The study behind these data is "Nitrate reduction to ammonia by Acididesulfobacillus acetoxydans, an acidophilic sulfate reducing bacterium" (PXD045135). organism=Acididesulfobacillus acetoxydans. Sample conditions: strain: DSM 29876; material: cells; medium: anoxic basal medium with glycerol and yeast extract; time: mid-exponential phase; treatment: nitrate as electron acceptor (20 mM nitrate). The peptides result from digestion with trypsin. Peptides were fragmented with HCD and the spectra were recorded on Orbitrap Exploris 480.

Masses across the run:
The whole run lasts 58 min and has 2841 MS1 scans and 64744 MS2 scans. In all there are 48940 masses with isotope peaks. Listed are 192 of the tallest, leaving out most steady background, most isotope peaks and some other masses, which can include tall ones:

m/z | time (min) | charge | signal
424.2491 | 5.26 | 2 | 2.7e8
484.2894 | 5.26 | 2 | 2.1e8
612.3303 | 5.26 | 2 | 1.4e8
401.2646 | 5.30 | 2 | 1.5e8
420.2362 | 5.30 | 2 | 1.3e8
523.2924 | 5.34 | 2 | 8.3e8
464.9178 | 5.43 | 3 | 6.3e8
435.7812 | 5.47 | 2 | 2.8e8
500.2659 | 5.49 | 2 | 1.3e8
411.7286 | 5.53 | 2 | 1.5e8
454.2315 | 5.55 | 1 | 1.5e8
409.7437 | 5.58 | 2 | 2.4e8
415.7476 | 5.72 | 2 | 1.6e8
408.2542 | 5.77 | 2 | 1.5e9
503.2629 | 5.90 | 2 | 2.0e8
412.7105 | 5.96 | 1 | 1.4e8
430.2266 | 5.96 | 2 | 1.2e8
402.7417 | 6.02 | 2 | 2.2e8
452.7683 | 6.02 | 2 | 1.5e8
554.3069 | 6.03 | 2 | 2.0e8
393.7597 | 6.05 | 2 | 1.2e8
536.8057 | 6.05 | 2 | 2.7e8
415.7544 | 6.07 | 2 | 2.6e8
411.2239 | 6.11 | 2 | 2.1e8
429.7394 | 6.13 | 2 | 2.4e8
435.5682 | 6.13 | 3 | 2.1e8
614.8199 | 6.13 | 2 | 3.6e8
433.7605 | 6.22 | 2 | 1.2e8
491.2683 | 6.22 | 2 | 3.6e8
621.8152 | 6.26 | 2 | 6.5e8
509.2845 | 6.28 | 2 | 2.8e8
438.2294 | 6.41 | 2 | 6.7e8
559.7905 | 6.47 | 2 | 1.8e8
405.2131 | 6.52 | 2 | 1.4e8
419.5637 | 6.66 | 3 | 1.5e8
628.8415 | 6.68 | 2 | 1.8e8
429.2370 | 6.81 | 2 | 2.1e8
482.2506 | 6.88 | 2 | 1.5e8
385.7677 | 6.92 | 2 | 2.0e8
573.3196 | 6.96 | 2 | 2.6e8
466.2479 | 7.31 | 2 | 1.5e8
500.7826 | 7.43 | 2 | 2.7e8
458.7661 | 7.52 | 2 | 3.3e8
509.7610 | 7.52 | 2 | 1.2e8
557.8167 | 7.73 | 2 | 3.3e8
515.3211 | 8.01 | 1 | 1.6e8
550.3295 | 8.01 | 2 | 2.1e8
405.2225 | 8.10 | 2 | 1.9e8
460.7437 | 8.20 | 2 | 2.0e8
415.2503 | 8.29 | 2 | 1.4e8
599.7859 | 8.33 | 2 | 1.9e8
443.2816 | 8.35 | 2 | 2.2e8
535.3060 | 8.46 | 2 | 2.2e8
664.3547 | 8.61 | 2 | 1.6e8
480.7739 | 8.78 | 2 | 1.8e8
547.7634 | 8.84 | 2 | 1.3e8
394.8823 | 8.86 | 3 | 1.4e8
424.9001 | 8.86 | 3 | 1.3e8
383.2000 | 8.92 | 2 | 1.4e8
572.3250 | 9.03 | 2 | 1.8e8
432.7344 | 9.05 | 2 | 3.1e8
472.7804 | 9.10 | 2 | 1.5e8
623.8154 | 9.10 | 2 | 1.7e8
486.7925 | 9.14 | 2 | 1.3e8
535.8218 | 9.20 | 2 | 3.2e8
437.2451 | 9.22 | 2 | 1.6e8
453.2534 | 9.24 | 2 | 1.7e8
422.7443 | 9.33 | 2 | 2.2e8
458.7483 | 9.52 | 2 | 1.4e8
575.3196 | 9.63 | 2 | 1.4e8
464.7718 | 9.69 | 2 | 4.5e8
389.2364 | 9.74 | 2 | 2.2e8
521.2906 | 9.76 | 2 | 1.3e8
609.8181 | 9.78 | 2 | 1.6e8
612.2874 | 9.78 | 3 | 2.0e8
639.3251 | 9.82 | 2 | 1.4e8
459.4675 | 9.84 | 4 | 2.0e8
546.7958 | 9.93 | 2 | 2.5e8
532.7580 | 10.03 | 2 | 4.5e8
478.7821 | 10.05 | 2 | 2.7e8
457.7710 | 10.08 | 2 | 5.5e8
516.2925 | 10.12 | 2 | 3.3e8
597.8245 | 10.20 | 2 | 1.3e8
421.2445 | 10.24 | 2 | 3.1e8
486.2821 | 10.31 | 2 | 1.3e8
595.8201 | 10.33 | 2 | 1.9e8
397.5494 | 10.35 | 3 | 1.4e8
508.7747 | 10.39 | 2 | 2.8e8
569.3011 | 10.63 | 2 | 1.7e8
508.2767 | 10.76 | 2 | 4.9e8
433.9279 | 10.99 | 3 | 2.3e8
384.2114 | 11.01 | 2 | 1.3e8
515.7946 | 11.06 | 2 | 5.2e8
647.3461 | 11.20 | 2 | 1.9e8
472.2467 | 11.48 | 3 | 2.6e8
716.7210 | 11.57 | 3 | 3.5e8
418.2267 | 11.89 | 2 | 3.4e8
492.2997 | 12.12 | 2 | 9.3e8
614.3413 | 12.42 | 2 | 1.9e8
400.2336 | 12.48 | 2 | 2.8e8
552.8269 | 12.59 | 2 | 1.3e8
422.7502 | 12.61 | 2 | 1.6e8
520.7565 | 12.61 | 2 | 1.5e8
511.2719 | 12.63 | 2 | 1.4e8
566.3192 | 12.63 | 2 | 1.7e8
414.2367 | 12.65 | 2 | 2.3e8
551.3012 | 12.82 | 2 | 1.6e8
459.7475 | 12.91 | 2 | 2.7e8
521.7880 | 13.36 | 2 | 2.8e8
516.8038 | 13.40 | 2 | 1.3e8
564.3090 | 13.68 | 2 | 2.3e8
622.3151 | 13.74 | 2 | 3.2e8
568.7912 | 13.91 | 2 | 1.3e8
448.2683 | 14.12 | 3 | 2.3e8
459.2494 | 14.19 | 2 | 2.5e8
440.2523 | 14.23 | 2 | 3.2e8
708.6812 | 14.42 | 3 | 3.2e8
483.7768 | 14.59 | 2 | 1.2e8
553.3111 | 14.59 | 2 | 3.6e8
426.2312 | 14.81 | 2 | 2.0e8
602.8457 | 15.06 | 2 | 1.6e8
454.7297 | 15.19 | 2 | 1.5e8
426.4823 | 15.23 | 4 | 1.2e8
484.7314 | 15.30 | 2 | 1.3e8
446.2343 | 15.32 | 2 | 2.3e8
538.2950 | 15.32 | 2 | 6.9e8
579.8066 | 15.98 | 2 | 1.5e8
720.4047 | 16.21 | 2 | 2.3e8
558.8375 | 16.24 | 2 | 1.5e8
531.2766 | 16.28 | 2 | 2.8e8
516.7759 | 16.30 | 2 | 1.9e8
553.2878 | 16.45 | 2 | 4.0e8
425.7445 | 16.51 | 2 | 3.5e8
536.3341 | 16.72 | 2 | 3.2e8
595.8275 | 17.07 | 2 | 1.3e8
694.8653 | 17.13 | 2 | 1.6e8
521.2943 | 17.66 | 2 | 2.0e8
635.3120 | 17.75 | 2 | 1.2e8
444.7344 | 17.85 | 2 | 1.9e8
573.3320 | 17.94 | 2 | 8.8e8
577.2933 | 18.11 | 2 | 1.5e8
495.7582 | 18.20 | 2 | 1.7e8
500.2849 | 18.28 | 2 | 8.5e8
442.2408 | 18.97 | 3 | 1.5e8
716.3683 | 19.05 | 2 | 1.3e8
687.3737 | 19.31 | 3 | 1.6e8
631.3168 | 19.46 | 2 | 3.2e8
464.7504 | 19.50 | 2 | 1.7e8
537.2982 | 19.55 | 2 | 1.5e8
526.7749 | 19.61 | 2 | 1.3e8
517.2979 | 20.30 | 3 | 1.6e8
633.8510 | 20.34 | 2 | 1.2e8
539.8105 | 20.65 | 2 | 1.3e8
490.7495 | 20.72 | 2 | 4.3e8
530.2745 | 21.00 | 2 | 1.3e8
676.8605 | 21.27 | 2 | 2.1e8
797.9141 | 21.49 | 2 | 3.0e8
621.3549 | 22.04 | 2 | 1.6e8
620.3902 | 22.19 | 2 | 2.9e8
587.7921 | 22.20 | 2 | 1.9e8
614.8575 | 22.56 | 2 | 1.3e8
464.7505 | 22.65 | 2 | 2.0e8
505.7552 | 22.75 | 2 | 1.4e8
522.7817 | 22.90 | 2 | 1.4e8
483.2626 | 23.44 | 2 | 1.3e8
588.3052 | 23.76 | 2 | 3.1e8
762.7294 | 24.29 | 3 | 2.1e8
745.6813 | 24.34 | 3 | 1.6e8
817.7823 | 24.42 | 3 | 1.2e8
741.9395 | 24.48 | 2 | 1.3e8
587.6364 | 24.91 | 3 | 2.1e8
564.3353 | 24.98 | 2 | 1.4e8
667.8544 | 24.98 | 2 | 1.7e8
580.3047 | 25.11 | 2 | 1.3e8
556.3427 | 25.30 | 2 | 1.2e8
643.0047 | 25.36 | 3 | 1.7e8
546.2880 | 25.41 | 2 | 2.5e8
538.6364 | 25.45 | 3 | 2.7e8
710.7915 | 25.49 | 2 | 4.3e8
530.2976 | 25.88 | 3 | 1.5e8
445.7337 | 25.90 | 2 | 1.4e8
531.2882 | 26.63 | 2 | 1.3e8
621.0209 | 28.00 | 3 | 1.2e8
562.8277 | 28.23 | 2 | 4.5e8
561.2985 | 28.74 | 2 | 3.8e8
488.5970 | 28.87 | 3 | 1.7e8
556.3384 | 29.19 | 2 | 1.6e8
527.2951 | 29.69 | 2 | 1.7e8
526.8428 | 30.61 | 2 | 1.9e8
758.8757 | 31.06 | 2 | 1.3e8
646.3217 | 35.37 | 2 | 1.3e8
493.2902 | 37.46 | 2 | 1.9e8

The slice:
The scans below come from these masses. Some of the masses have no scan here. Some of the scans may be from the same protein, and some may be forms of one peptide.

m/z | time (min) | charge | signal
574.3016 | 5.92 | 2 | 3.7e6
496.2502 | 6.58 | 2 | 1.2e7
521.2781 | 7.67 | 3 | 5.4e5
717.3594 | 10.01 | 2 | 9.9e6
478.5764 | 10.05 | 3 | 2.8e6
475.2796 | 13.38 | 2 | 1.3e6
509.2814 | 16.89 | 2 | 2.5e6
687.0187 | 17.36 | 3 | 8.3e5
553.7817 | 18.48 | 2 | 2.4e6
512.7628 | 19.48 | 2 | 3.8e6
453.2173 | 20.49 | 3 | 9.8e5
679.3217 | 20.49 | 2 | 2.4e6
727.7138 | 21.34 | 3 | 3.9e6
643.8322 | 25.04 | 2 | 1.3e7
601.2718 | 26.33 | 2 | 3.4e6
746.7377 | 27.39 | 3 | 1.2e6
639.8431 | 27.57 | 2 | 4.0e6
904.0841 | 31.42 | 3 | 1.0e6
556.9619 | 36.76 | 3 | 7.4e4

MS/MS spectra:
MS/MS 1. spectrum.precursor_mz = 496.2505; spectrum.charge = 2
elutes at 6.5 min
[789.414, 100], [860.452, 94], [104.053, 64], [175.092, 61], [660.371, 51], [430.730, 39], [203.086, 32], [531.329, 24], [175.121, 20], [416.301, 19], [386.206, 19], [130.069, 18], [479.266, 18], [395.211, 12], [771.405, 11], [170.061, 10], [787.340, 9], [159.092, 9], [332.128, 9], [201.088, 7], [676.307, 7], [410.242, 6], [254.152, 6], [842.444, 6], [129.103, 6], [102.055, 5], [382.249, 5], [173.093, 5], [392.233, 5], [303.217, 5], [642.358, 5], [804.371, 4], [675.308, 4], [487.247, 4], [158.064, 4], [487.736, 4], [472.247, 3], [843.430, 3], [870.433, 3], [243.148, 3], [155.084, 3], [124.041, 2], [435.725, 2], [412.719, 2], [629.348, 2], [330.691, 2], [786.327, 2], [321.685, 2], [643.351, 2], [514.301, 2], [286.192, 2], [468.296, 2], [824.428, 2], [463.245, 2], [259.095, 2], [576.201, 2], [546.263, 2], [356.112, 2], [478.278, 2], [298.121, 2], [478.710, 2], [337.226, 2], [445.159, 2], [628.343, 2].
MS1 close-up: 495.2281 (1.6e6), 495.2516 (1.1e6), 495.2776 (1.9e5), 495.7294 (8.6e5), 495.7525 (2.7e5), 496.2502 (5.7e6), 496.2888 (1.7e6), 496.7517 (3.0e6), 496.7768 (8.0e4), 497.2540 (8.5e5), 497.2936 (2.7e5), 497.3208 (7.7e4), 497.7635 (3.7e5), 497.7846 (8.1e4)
Assignment: MAEEDLKR
Conf.: firm
Protein: GDP-mannose 4,6-dehydratase (gmd, A0A8S0WKS7)
Explained peaks:
m/z 789.41: y6
m/z 860.45: y7
m/z 104.05: imm. M
m/z 175.09: a2
m/z 660.37: y5
m/z 430.73: y7 2+
m/z 203.09: b2
m/z 531.33: y4
m/z 175.12: y1
m/z 416.30: y3
m/z 386.21: y6-H2O 2+
m/z 395.21: y6 2+
m/z 771.41: y6-H2O
m/z 332.13: b3
m/z 201.09: AE internal
m/z 842.44: y7-H2O
m/z 102.06: imm. E
m/z 173.09: AE-CO internal
m/z 303.22: y2
m/z 642.36: y5-H2O
m/z 487.25: precursor-H2O 2+
m/z 487.74: precursor-NH3 2+
m/z 843.43: y7-NH3
m/z 330.69: y5 2+
m/z 321.69: y5-H2O 2+
m/z 643.35: y5-NH3
m/z 514.30: y4-NH3
m/z 286.19: y2-NH3
m/z 259.10: EE internal
m/z 576.20: b5
m/z 445.16: AEED internal

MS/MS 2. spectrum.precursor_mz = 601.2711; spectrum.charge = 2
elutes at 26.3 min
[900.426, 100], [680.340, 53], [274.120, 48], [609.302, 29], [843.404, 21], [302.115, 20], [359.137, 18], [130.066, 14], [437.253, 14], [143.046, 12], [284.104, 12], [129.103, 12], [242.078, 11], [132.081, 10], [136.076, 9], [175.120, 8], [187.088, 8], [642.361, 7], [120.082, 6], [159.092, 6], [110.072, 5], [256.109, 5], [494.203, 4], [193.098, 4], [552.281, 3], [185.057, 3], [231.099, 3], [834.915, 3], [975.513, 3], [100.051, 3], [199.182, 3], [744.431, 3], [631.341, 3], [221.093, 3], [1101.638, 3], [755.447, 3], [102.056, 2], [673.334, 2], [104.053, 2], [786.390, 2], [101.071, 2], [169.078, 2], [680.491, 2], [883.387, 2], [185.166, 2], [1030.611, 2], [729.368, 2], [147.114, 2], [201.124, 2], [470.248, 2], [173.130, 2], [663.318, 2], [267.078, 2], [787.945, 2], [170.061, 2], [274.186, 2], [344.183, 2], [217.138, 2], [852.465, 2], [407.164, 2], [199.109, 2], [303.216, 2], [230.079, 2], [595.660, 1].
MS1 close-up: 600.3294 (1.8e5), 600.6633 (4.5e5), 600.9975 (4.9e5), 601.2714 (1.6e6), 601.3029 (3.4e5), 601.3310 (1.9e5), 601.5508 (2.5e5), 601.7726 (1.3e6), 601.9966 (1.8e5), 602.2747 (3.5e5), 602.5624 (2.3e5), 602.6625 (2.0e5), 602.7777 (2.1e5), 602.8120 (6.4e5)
Assignment: DWGYAGDYVR
Conf.: firm
Protein: GDP-mannose 4,6-dehydratase (gmd, A0A8S0WKS7)
Explained peaks:
m/z 900.43: y8
m/z 680.34: y6
m/z 274.12: a2
m/z 609.30: y5
m/z 843.40: y7
m/z 302.12: b2
m/z 359.14: b3
m/z 437.25: y3
m/z 284.10: b2-H2O
m/z 136.08: imm. Y
m/z 175.12: y1
m/z 159.09: imm. W
m/z 193.10: GY-CO internal
m/z 552.28: y4
m/z 221.09: GY internal
m/z 663.32: y6-NH3
m/z 274.19: y2

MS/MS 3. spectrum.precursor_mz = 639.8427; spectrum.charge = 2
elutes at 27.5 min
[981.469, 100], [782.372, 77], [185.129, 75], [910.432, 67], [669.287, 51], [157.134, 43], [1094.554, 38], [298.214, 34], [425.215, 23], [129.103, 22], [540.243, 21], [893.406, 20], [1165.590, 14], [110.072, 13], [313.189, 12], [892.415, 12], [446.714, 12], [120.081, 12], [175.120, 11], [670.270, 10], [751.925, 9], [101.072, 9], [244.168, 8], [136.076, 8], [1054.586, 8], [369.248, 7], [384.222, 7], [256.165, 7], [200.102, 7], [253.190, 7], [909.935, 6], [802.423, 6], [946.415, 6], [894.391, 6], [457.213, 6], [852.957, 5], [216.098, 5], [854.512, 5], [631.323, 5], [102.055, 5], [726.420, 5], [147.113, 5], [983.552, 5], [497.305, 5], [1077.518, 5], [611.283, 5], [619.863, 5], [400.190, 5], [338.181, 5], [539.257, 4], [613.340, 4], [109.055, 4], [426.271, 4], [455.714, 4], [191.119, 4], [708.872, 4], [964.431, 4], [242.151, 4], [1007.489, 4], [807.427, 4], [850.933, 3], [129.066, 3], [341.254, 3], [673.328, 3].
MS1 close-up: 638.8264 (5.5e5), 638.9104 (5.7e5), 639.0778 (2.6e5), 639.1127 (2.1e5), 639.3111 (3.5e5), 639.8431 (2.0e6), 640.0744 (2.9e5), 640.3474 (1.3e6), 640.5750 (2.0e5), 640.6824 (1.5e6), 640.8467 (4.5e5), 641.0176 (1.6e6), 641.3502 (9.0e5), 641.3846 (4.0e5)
Assignment: LALAQLEDSYR
Conf.: firm
Protein: Tetratricopeptide tpr 2 repeat protein (DEACI_0533, A0A8S0WWI7)
Explained peaks:
m/z 981.47: y8
m/z 782.37: y6
m/z 185.13: b2
m/z 910.43: y7
m/z 669.29: y5
m/z 157.13: a2
m/z 1094.55: y9
m/z 298.21: b3
m/z 425.22: y3
m/z 540.24: y4
m/z 893.41: y7-NH3
m/z 1165.59: y10
m/z 313.19: LAQ internal
m/z 892.42: y7-H2O
m/z 446.71: y7-H2O 2+
m/z 175.12: y1
m/z 101.07: imm. Q
m/z 136.08: imm. Y
m/z 369.25: b4
m/z 256.17: ALA internal
m/z 200.10: AQ internal
m/z 631.32: precursor-NH3 2+
m/z 102.06: imm. E
m/z 497.31: b5
m/z 1077.52: y9-NH3
m/z 338.18: y2
m/z 426.27: LAQL internal
m/z 455.71: y7 2+
m/z 964.43: y8-NH3
m/z 242.15: QL internal
m/z 341.25: a4

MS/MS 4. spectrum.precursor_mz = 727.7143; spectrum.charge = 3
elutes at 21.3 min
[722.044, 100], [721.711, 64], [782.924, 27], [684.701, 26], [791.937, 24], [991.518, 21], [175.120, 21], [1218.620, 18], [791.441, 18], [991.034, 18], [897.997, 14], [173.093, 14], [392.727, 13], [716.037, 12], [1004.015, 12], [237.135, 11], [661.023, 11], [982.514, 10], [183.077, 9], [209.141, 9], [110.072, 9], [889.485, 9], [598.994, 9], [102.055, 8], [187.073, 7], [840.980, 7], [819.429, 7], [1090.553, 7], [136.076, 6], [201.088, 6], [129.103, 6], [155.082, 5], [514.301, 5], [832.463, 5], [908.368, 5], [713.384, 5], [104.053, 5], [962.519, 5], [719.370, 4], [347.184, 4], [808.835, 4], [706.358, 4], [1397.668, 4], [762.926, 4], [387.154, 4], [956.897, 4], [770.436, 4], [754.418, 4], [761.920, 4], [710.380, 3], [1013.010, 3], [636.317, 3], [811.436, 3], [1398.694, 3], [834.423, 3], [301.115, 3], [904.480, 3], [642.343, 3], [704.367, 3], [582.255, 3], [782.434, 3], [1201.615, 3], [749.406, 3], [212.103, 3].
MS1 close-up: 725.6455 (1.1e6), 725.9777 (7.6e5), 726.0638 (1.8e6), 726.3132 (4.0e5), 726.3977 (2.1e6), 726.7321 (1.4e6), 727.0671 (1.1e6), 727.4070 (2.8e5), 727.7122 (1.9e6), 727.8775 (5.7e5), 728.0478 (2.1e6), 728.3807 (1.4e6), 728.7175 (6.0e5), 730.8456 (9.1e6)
Assignment: EAGENVGGLWVRENRPLER
Conf.: firm
Protein: GDP-mannose 4,6-dehydratase (gmd, A0A8S0WKS7)
Explained peaks:
m/z 722.04: precursor-NH3 3+
m/z 721.71: precursor-H2O 3+
m/z 782.92: y13-NH3 2+
m/z 684.70: y18 3+
m/z 791.94: y13 2+ 13C
m/z 175.12: y1
m/z 791.44: y13 2+
m/z 991.03: y17 2+
m/z 898.00: y15 2+
m/z 173.09: a2
m/z 392.73: y6 2+
m/z 1004.02: b18 2+
m/z 661.02: y17 3+
m/z 982.51: y17-NH3 2+
m/z 183.08: b2-H2O
m/z 889.49: y15-NH3 2+
m/z 102.06: a1
m/z 187.07: GE internal
m/z 840.98: y14 2+
m/z 201.09: b2
m/z 514.30: y4
m/z 832.46: y14-NH3 2+
m/z 962.52: y16 2+
m/z 1397.67: b13
m/z 762.93: y12 2+
m/z 387.15: b4
m/z 754.42: y12-NH3 2+
m/z 834.42: b15 2+
m/z 301.12: GEN internal
m/z 582.26: b6-H2O
m/z 782.43: y13-H2O 2+

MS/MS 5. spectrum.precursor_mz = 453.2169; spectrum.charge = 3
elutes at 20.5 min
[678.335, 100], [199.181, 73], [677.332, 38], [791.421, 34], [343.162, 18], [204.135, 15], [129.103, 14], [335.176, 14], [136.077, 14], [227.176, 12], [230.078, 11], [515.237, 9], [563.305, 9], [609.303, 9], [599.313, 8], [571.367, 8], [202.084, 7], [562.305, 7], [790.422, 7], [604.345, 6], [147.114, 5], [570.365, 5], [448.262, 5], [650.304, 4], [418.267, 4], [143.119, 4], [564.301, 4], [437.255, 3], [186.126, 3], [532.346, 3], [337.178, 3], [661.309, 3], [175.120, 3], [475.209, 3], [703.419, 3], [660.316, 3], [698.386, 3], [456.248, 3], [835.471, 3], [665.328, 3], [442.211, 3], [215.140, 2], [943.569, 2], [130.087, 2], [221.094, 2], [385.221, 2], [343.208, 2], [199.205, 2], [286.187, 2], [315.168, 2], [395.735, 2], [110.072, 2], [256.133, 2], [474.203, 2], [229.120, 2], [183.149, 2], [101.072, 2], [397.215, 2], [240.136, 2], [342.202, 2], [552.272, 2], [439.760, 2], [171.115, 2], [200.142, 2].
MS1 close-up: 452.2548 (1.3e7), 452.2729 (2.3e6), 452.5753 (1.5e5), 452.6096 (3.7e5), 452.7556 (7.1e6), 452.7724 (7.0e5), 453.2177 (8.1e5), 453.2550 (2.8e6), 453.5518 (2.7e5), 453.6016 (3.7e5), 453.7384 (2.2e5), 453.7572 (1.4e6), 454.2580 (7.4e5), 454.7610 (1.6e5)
Against scan 2, this peptide measures about 156.10 Da heavier. The peaks in common include scan 2's y1, y3, y4 and y5. Shifted by that mass: scan 2's b3 to 515.24 (b4 here).
Assignment: RDWGYAGDYVR
Conf.: good
Protein: GDP-mannose 4,6-dehydratase (gmd, A0A8S0WKS7)
Explained peaks:
m/z 136.08: imm. Y
m/z 515.24: b4
m/z 609.30: y5
m/z 437.26: y3
m/z 175.12: y1
m/z 442.21: y8-NH3 2+
m/z 221.09: b3-NH3 2+
m/z 552.27: y4
Likely co-fragmented peptide: LIDNLMGK (2+), giving y1 147.11, y2 204.14, b2 227.18, y3 335.18, b3 342.20, y4 448.26, b4 456.25, y5 562.31, y6 677.33, y7 790.42

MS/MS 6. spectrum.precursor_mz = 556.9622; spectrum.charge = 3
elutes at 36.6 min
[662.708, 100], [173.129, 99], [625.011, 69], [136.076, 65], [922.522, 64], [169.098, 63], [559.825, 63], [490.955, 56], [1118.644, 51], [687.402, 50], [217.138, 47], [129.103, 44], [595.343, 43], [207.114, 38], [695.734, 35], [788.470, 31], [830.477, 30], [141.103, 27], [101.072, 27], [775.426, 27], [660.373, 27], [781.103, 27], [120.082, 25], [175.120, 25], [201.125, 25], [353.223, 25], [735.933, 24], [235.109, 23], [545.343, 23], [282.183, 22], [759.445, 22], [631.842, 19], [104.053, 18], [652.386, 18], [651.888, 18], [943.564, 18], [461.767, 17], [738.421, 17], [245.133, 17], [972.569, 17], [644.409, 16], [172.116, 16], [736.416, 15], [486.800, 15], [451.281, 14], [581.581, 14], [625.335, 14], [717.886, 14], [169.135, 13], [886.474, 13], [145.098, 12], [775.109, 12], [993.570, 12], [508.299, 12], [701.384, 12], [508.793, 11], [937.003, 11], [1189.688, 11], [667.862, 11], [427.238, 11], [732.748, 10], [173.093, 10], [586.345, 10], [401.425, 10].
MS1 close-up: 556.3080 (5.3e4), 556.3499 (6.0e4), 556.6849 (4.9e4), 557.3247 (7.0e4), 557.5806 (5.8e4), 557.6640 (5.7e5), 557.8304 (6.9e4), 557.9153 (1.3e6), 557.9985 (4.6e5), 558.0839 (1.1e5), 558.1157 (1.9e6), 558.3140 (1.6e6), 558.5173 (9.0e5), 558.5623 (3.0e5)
Assignment: YATAGDFLADLEKVR
Conf.: firm
Protein: non-specific serine/threonine protein kinase (DEACI_0839, A0A8S0WHJ5)
Explained peaks:
m/z 136.08: imm. Y
m/z 207.11: a2
m/z 830.48: y7
m/z 120.08: imm. F
m/z 175.12: y1
m/z 235.11: b2
m/z 759.45: y6
m/z 631.84: y11 2+
m/z 943.56: y8
m/z 644.41: y5
m/z 717.89: y13 2+

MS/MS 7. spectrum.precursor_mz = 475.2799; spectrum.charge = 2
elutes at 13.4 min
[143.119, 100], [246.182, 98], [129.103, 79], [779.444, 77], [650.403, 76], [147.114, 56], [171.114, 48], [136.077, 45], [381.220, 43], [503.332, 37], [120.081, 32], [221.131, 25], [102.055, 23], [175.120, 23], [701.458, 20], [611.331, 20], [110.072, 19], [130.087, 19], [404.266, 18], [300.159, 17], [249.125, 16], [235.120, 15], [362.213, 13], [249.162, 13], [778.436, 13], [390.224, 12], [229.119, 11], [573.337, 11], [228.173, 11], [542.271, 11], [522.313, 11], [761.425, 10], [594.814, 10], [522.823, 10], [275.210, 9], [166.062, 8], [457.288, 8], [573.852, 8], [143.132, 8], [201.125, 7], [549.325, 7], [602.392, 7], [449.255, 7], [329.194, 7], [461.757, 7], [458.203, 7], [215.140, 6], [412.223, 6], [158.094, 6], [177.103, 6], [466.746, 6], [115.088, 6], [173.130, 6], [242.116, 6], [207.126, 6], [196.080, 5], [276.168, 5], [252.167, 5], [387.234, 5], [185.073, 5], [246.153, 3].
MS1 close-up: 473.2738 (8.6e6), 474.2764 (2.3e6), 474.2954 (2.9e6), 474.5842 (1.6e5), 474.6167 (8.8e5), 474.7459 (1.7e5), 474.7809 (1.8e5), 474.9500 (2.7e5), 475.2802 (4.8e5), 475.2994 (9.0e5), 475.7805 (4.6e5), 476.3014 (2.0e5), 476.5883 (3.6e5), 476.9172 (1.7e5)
Assignment: GLEFVTRK
Conf.: good
Protein: GDP-mannose 4,6-dehydratase (gmd, A0A8S0WKS7)
Explained peaks:
m/z 143.12: a2
m/z 129.10: y1-H2O
m/z 779.44: y6
m/z 650.40: y5
m/z 147.11: y1
m/z 171.11: b2
m/z 381.22: y6-H2O 2+
m/z 503.33: y4
m/z 120.08: imm. F
m/z 102.06: imm. E
m/z 130.09: y1-NH3
m/z 404.27: y3
m/z 300.16: b3
m/z 390.22: y6 2+
m/z 201.13: VT internal
m/z 173.13: VT-CO internal
m/z 252.17: y4 2+
m/z 387.23: y3-NH3

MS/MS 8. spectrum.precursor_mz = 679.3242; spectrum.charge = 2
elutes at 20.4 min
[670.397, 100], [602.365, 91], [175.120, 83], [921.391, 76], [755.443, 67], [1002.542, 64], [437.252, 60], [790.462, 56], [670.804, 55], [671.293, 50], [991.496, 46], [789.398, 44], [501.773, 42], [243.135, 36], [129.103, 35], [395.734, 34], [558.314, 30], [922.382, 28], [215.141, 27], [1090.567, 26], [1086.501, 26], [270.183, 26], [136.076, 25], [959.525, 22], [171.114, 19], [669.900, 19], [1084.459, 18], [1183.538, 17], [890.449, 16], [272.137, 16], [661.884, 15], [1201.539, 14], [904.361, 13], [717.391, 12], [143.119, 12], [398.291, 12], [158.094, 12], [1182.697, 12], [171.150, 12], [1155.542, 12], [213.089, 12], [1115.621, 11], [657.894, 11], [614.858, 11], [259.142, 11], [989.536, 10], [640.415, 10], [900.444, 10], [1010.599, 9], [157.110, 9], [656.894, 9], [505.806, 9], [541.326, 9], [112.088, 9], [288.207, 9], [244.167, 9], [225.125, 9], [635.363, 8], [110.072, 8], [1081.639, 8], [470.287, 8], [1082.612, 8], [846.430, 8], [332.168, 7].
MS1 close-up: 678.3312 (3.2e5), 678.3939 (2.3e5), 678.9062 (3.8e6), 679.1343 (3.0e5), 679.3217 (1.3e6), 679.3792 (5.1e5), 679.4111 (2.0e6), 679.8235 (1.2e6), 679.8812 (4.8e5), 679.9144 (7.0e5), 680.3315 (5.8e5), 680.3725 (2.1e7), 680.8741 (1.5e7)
Against scan 2, the neutral mass is about 156.11 Da heavier. The peaks in common include scan 2's y1, y3 and y8.
Assignment: RDWGYAGDYVR
Conf.: firm
Protein: GDP-mannose 4,6-dehydratase (gmd, A0A8S0WKS7)
Explained peaks:
m/z 175.12: y1
m/z 921.39: b8
m/z 437.25: y3
m/z 670.80: precursor-NH3 2+
m/z 1086.50: y9
m/z 136.08: imm. Y
m/z 1084.46: b9
m/z 1183.54: b10
m/z 272.14: b2
m/z 1201.54: y10
m/z 904.36: b8-NH3
m/z 158.09: y1-NH3
m/z 900.44: y8
m/z 157.11: y1-H2O
m/z 112.09: imm. R-NH3
Likely co-fragmented peptide: KLRIEDALAATR (2+), giving b3 398.29, y6 602.37, b5 640.42, y7 717.39, b6 755.44, y9 959.53, b9 1010.60, b10 1081.64, y10 1115.62, b11 1182.70

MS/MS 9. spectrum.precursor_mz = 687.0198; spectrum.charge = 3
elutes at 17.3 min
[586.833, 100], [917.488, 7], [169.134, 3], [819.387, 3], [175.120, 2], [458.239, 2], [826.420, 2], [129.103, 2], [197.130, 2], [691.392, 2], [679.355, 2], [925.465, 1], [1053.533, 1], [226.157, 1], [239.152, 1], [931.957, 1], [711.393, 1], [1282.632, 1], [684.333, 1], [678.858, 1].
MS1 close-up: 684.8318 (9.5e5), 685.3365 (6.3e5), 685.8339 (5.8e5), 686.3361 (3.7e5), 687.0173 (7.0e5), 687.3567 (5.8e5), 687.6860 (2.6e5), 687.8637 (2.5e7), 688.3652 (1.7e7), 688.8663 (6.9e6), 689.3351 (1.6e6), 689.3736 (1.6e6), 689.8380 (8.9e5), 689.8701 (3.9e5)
Assignment: PVPKPEEPMDLDATQVHR
Conf.: good
Protein: non-specific serine/threonine protein kinase (DEACI_0839, A0A8S0WHJ5)
Explained peaks:
m/z 169.13: a2
m/z 819.39: y14 2+
m/z 175.12: y1
m/z 826.42: y7
m/z 197.13: b2
m/z 931.96: y16 2+
m/z 711.39: y6
m/z 1282.63: y11

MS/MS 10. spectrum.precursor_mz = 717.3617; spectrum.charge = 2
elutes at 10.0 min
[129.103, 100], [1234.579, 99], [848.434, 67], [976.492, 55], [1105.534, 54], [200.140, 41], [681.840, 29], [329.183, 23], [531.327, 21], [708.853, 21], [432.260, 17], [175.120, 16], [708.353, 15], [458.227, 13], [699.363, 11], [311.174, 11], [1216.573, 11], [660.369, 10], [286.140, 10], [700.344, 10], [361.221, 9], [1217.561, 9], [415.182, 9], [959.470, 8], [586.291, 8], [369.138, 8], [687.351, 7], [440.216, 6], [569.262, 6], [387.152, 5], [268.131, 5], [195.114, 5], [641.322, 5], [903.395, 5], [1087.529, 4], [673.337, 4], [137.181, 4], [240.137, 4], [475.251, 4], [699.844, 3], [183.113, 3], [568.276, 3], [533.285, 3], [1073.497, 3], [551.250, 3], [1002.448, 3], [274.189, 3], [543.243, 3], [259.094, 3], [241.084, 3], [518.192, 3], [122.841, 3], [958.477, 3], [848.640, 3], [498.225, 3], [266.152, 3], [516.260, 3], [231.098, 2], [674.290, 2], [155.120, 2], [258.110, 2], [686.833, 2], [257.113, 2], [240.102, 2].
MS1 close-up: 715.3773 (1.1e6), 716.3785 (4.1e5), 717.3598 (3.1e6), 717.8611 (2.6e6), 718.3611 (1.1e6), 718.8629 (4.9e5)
Assignment: AKEEQMGEVASVR
Conf.: firm
Protein: Peptide chain release factor 1 (prfA, A0A8S0XAE8)
Explained peaks:
m/z 1234.58: y11
m/z 848.43: y8
m/z 976.49: y9
m/z 1105.53: y10
m/z 200.14: b2
m/z 681.84: y12 2+
m/z 329.18: b3
m/z 531.33: y5
m/z 708.85: precursor-NH3 2+
m/z 432.26: y4
m/z 175.12: y1
m/z 708.35: precursor-H2O 2+
m/z 458.23: b4
m/z 311.17: b3-H2O
m/z 1216.57: y11-H2O
m/z 660.37: y6
m/z 286.14: GEV internal
m/z 361.22: y3
m/z 1217.56: y11-NH3
m/z 959.47: y9-NH3
m/z 586.29: b5
m/z 440.22: b4-H2O
m/z 569.26: b5-NH3
m/z 387.15: EEQ internal
m/z 268.13: GEV-H2O internal
m/z 903.40: b8
m/z 1087.53: y10-H2O
m/z 183.11: b2-NH3
m/z 568.28: b5-H2O
m/z 1073.50: b10
m/z 274.19: y2
m/z 259.09: EE internal
m/z 241.08: EE-H2O internal
m/z 518.19: EEQM internal
m/z 958.48: y9-H2O
m/z 231.10: EE-CO internal
m/z 258.11: EQ internal

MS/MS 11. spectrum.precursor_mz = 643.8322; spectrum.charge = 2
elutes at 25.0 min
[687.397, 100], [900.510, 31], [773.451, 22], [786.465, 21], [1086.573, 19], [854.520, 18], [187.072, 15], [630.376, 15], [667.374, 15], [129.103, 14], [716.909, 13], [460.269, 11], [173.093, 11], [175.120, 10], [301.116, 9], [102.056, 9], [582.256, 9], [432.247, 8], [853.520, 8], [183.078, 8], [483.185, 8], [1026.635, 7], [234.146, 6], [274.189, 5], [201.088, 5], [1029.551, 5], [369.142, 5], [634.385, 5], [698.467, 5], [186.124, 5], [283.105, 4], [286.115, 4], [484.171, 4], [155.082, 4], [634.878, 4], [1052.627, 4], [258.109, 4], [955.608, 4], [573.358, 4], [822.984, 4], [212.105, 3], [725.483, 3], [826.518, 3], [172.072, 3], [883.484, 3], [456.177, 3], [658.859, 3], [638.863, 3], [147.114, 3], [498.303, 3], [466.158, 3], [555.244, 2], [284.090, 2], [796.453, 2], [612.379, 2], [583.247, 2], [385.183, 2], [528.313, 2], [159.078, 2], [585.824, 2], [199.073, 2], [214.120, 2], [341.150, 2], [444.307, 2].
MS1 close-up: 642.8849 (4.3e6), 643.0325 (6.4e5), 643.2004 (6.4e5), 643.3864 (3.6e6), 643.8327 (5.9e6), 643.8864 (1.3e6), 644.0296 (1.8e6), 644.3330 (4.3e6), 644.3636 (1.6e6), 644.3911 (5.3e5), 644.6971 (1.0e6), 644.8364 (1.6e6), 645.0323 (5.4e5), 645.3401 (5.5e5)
Assignment: EAGENVGGLWVR
Conf.: firm
Protein: GDP-mannose 4,6-dehydratase (gmd, A0A8S0WKS7)
Explained peaks:
m/z 687.40: y6
m/z 900.51: y8
m/z 786.47: y7
m/z 1086.57: y10
m/z 187.07: GE internal
m/z 630.38: y5
m/z 460.27: y3
m/z 173.09: a2
m/z 175.12: y1
m/z 301.12: GEN internal
m/z 102.06: a1
m/z 582.26: b6-H2O
m/z 183.08: b2-H2O
m/z 483.19: b5-H2O
m/z 274.19: y2
m/z 201.09: b2
m/z 1029.55: y9
m/z 369.14: b4-H2O
m/z 186.12: NV-CO internal
m/z 283.11: GEN-H2O internal
m/z 484.17: b5-NH3
m/z 258.11: b3
m/z 573.36: y4
m/z 883.48: y8-NH3
m/z 159.08: GE-CO internal
m/z 214.12: NV internal

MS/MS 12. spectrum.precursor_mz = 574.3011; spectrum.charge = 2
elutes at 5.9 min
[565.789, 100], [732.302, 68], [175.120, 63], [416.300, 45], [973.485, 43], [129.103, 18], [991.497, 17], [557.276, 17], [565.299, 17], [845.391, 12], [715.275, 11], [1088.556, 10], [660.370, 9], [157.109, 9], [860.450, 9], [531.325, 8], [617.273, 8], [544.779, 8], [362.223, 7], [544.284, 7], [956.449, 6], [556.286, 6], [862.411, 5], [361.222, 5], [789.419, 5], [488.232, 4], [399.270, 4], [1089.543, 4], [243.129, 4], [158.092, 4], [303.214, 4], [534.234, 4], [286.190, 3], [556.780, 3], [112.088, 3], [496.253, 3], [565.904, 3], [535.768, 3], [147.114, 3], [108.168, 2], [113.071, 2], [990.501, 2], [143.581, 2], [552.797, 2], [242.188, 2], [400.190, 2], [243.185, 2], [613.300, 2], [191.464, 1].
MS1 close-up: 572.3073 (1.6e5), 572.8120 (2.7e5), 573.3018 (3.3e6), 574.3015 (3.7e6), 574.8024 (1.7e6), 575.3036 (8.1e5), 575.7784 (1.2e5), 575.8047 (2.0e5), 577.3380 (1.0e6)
Against scan 1, this peptide measures about 156.10 Da heavier. Recurring here: scan 1's y1, y2, y3, y4, y5, y6 and y7. Shifted by that mass: that scan's b3 to 488.23 (b4 here), b5 to 732.30 (b6 here).
Assignment: RMAEEDLKR
Conf.: firm
Protein: GDP-mannose 4,6-dehydratase (gmd, A0A8S0WKS7)
Explained peaks:
m/z 565.79: precursor-NH3 2+
m/z 732.30: b6
m/z 175.12: y1
m/z 416.30: y3
m/z 973.49: b8
m/z 991.50: y8
m/z 565.30: precursor-H2O 2+
m/z 845.39: b7
m/z 715.28: b6-NH3
m/z 660.37: y5
m/z 157.11: y1-H2O
m/z 860.45: y7
m/z 531.33: y4
m/z 617.27: b5
m/z 956.45: b8-NH3
m/z 789.42: y6
m/z 488.23: b4
m/z 399.27: y3-NH3
m/z 158.09: y1-NH3
m/z 303.21: y2
m/z 286.19: y2-NH3
m/z 112.09: imm. R-NH3
m/z 496.25: y8 2+
m/z 242.19: LK internal

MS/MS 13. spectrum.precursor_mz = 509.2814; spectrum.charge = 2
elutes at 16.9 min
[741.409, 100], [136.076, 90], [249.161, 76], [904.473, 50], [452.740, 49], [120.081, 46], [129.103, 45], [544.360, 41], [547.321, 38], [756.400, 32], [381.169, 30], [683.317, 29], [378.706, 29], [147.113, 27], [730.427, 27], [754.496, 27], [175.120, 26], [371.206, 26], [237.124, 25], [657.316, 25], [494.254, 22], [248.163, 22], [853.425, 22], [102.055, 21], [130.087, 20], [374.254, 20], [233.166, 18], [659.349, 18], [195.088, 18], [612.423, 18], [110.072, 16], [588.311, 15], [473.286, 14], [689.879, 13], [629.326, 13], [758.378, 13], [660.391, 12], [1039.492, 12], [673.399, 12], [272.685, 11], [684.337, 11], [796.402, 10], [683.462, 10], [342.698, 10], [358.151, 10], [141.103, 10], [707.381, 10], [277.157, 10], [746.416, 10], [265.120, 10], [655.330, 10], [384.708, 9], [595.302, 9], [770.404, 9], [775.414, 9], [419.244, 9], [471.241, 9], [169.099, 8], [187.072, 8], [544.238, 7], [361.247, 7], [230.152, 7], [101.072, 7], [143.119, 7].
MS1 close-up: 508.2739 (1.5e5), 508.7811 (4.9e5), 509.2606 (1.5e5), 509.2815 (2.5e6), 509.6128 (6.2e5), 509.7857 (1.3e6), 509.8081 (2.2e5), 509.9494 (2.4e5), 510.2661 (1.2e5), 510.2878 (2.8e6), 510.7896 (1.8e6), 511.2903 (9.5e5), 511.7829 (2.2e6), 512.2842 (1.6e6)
Assignment: LYGHWITK
Conf.: firm
Protein: GDP-mannose 4,6-dehydratase (gmd, A0A8S0WKS7)
Explained peaks:
m/z 741.41: y6
m/z 136.08: imm. Y
m/z 249.16: a2
m/z 904.47: y7
m/z 452.74: y7 2+
m/z 129.10: y1-H2O
m/z 547.32: y4
m/z 381.17: GHW internal
m/z 147.11: y1
m/z 371.21: y6 2+
m/z 657.32: b5
m/z 494.25: GHWI internal
m/z 248.16: y2
m/z 130.09: y1-NH3
m/z 195.09: GH internal
m/z 110.07: imm. H
m/z 629.33: a5
m/z 342.70: y5 2+
m/z 358.15: YGH internal
m/z 277.16: b2
m/z 770.40: b6
m/z 471.24: b4
m/z 544.24: YGHW internal
m/z 361.25: y3
m/z 230.15: y2-H2O
Likely co-fragmented peptide: FSRYELGEGLAKR (3+), giving y1 175.12, y3 374.25, y5 544.36, y6 673.40, b5 683.32, y7 730.43, b6 796.40, b7 853.43, b9 1039.49

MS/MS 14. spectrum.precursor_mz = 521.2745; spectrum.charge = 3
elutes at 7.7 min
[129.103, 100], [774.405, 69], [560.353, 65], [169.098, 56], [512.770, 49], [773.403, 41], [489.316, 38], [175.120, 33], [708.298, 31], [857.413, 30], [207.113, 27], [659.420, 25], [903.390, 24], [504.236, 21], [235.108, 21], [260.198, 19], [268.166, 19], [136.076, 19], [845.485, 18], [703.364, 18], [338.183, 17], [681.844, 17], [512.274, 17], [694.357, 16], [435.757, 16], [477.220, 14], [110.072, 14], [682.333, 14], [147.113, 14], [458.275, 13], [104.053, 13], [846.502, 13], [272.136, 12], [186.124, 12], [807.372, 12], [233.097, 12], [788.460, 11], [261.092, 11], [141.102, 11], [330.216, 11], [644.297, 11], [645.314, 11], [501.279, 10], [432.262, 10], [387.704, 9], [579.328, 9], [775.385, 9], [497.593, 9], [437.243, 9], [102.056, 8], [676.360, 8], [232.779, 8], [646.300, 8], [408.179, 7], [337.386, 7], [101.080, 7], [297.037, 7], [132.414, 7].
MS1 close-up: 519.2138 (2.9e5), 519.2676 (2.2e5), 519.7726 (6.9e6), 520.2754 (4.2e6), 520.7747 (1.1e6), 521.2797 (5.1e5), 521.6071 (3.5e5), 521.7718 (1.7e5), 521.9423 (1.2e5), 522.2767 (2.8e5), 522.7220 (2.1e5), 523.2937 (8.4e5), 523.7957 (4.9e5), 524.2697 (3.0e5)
Against scan 10, this peptide measures about 128.09 Da heavier. Recurring here: that scan's b8. Moved by the same mass: scan 10's y3 to 489.32 (y4 here), y4 to 560.35 (y5 here), y5 to 659.42 (y6 here), y6 to 788.46 (y7 here).
Assignment: AKEEQMGEVASVRK
Conf.: firm
Protein: Peptide chain release factor 1 (prfA, A0A8S0XAE8)
Explained peaks:
m/z 129.10: y1-H2O
m/z 560.35: y5
m/z 489.32: y4
m/z 659.42: y6
m/z 903.39: b8
m/z 845.49: y8
m/z 681.84: y12 2+
m/z 147.11: y1
m/z 104.05: imm. M
m/z 788.46: y7
m/z 330.22: y6 2+
m/z 497.59: y13 3+
m/z 102.06: imm. E

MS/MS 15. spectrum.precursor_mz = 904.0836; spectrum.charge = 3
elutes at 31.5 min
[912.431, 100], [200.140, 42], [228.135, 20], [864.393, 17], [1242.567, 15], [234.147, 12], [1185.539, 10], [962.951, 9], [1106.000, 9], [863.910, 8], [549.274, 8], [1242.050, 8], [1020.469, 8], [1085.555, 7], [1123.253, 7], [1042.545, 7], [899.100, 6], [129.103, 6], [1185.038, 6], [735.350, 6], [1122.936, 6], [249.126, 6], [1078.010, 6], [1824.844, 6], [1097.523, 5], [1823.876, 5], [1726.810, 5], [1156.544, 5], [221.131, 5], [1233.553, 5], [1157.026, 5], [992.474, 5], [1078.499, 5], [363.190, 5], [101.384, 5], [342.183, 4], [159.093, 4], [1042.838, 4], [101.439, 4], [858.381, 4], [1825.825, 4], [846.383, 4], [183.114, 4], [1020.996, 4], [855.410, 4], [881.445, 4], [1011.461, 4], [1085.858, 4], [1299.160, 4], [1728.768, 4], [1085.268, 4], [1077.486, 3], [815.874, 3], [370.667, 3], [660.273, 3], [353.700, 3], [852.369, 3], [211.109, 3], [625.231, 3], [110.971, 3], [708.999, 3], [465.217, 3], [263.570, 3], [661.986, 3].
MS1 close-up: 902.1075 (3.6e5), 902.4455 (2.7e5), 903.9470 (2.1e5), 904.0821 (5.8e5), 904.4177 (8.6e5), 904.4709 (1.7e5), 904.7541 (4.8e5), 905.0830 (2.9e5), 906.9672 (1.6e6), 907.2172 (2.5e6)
Assignment: NLNGTGDNTPPGGYSSWKEWWESK
Conf.: firm
Protein: Uncharacterized protein (DEACI_2097, A0A8S0X1H3)
Explained peaks:
m/z 912.43: y15 2+
m/z 200.14: a2
m/z 228.14: b2
m/z 864.39: y6
m/z 234.15: y2
m/z 1185.54: y21 2+ 13C
m/z 962.95: y16 2+
m/z 1106.00: y19 2+
m/z 863.91: y14 2+
m/z 549.27: y4
m/z 1242.05: y22 2+
m/z 129.10: y1-H2O
m/z 1185.04: y21 2+
m/z 735.35: y5
m/z 1823.88: y15
m/z 1726.81: y14
m/z 1233.55: y22-NH3 2+
m/z 363.19: y3
m/z 342.18: b3
m/z 159.09: imm. W
m/z 846.38: y6-H2O
m/z 1011.46: y17-NH3 2+
m/z 1077.49: y18 2+
m/z 211.11: b2-NH3

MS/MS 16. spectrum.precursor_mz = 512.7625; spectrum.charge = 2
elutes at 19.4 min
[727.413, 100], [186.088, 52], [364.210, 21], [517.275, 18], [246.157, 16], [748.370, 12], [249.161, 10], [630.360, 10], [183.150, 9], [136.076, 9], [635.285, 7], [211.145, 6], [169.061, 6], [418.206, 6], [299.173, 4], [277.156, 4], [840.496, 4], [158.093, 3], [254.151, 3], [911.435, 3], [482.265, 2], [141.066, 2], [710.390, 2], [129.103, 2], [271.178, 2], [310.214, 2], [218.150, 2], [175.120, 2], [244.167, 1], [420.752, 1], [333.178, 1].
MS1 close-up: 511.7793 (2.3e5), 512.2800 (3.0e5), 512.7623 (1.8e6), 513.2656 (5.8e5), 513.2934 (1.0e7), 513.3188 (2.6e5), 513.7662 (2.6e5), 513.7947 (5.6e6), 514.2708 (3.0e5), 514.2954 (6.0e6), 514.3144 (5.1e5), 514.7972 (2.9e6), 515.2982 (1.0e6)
Assignment: LYLGNMDAK
Conf.: good
Protein: GDP-mannose 4,6-dehydratase (gmd, A0A8S0WKS7)
Explained peaks:
m/z 748.37: y7
m/z 249.16: a2
m/z 136.08: imm. Y
m/z 635.29: y6
m/z 277.16: b2
m/z 911.44: y8
m/z 129.10: y1-H2O
m/z 218.15: y2
m/z 333.18: y3
Likely co-fragmented peptide: ANIPIVGDAR (2+), giving y1 175.12, b2 186.09, y2 246.16, b3 299.17, y4 418.21, y5 517.28, y6 630.36, y7 727.41, y8 840.50

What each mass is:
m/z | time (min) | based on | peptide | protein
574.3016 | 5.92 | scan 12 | RMAEEDLKR | gmd
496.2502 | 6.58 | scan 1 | MAEEDLKR | gmd
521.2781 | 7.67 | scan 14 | AKEEQMGEVASVRK | prfA
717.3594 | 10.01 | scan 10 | AKEEQMGEVASVR | prfA
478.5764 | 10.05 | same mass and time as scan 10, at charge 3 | AKEEQMGEVASVR | prfA
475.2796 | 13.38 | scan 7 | GLEFVTRK | gmd
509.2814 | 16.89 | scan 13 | LYGHWITK | gmd
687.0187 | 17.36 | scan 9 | PVPKPEEPMDLDATQVHR | non-specific serine/threonine protein kinase (A0A8S0WHJ5)
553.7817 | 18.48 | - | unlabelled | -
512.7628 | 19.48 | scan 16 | LYLGNMDAK | gmd
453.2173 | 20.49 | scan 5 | RDWGYAGDYVR | gmd
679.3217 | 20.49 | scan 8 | RDWGYAGDYVR | gmd
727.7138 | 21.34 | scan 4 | EAGENVGGLWVRENRPLER | gmd
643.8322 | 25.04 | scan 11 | EAGENVGGLWVR | gmd
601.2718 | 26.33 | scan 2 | DWGYAGDYVR | gmd
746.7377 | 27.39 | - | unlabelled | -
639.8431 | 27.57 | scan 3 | LALAQLEDSYR | Tetratricopeptide tpr 2 repeat protein (A0A8S0WWI7)
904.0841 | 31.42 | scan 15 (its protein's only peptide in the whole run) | NLNGTGDNTPPGGYSSWKEWWESK | Uncharacterized protein (A0A8S0X1H3) (rests on one peptide)
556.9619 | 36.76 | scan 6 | YATAGDFLADLEKVR | non-specific serine/threonine protein kinase (A0A8S0WHJ5)

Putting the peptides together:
- Scans 1, 2, 4, 5, 7, 8, 11, 12, 13 and 16: 9 peptides of GDP-mannose 4,6-dehydratase (gmd, A0A8S0WKS7). These scans cover residues 152-159, 183-190, 206-225, 325-333 and 337-355 of its 392 residues.
- Scans 6 and 9: 2 peptides of non-specific serine/threonine protein kinase (DEACI_0839, A0A8S0WHJ5). These scans cover residues 255-269 and 273-290 of its 565 residues.
- Scans 10 and 14: 2 peptides of Peptide chain release factor 1 (prfA, A0A8S0XAE8). These scans cover residues 280-293 of its 356 residues.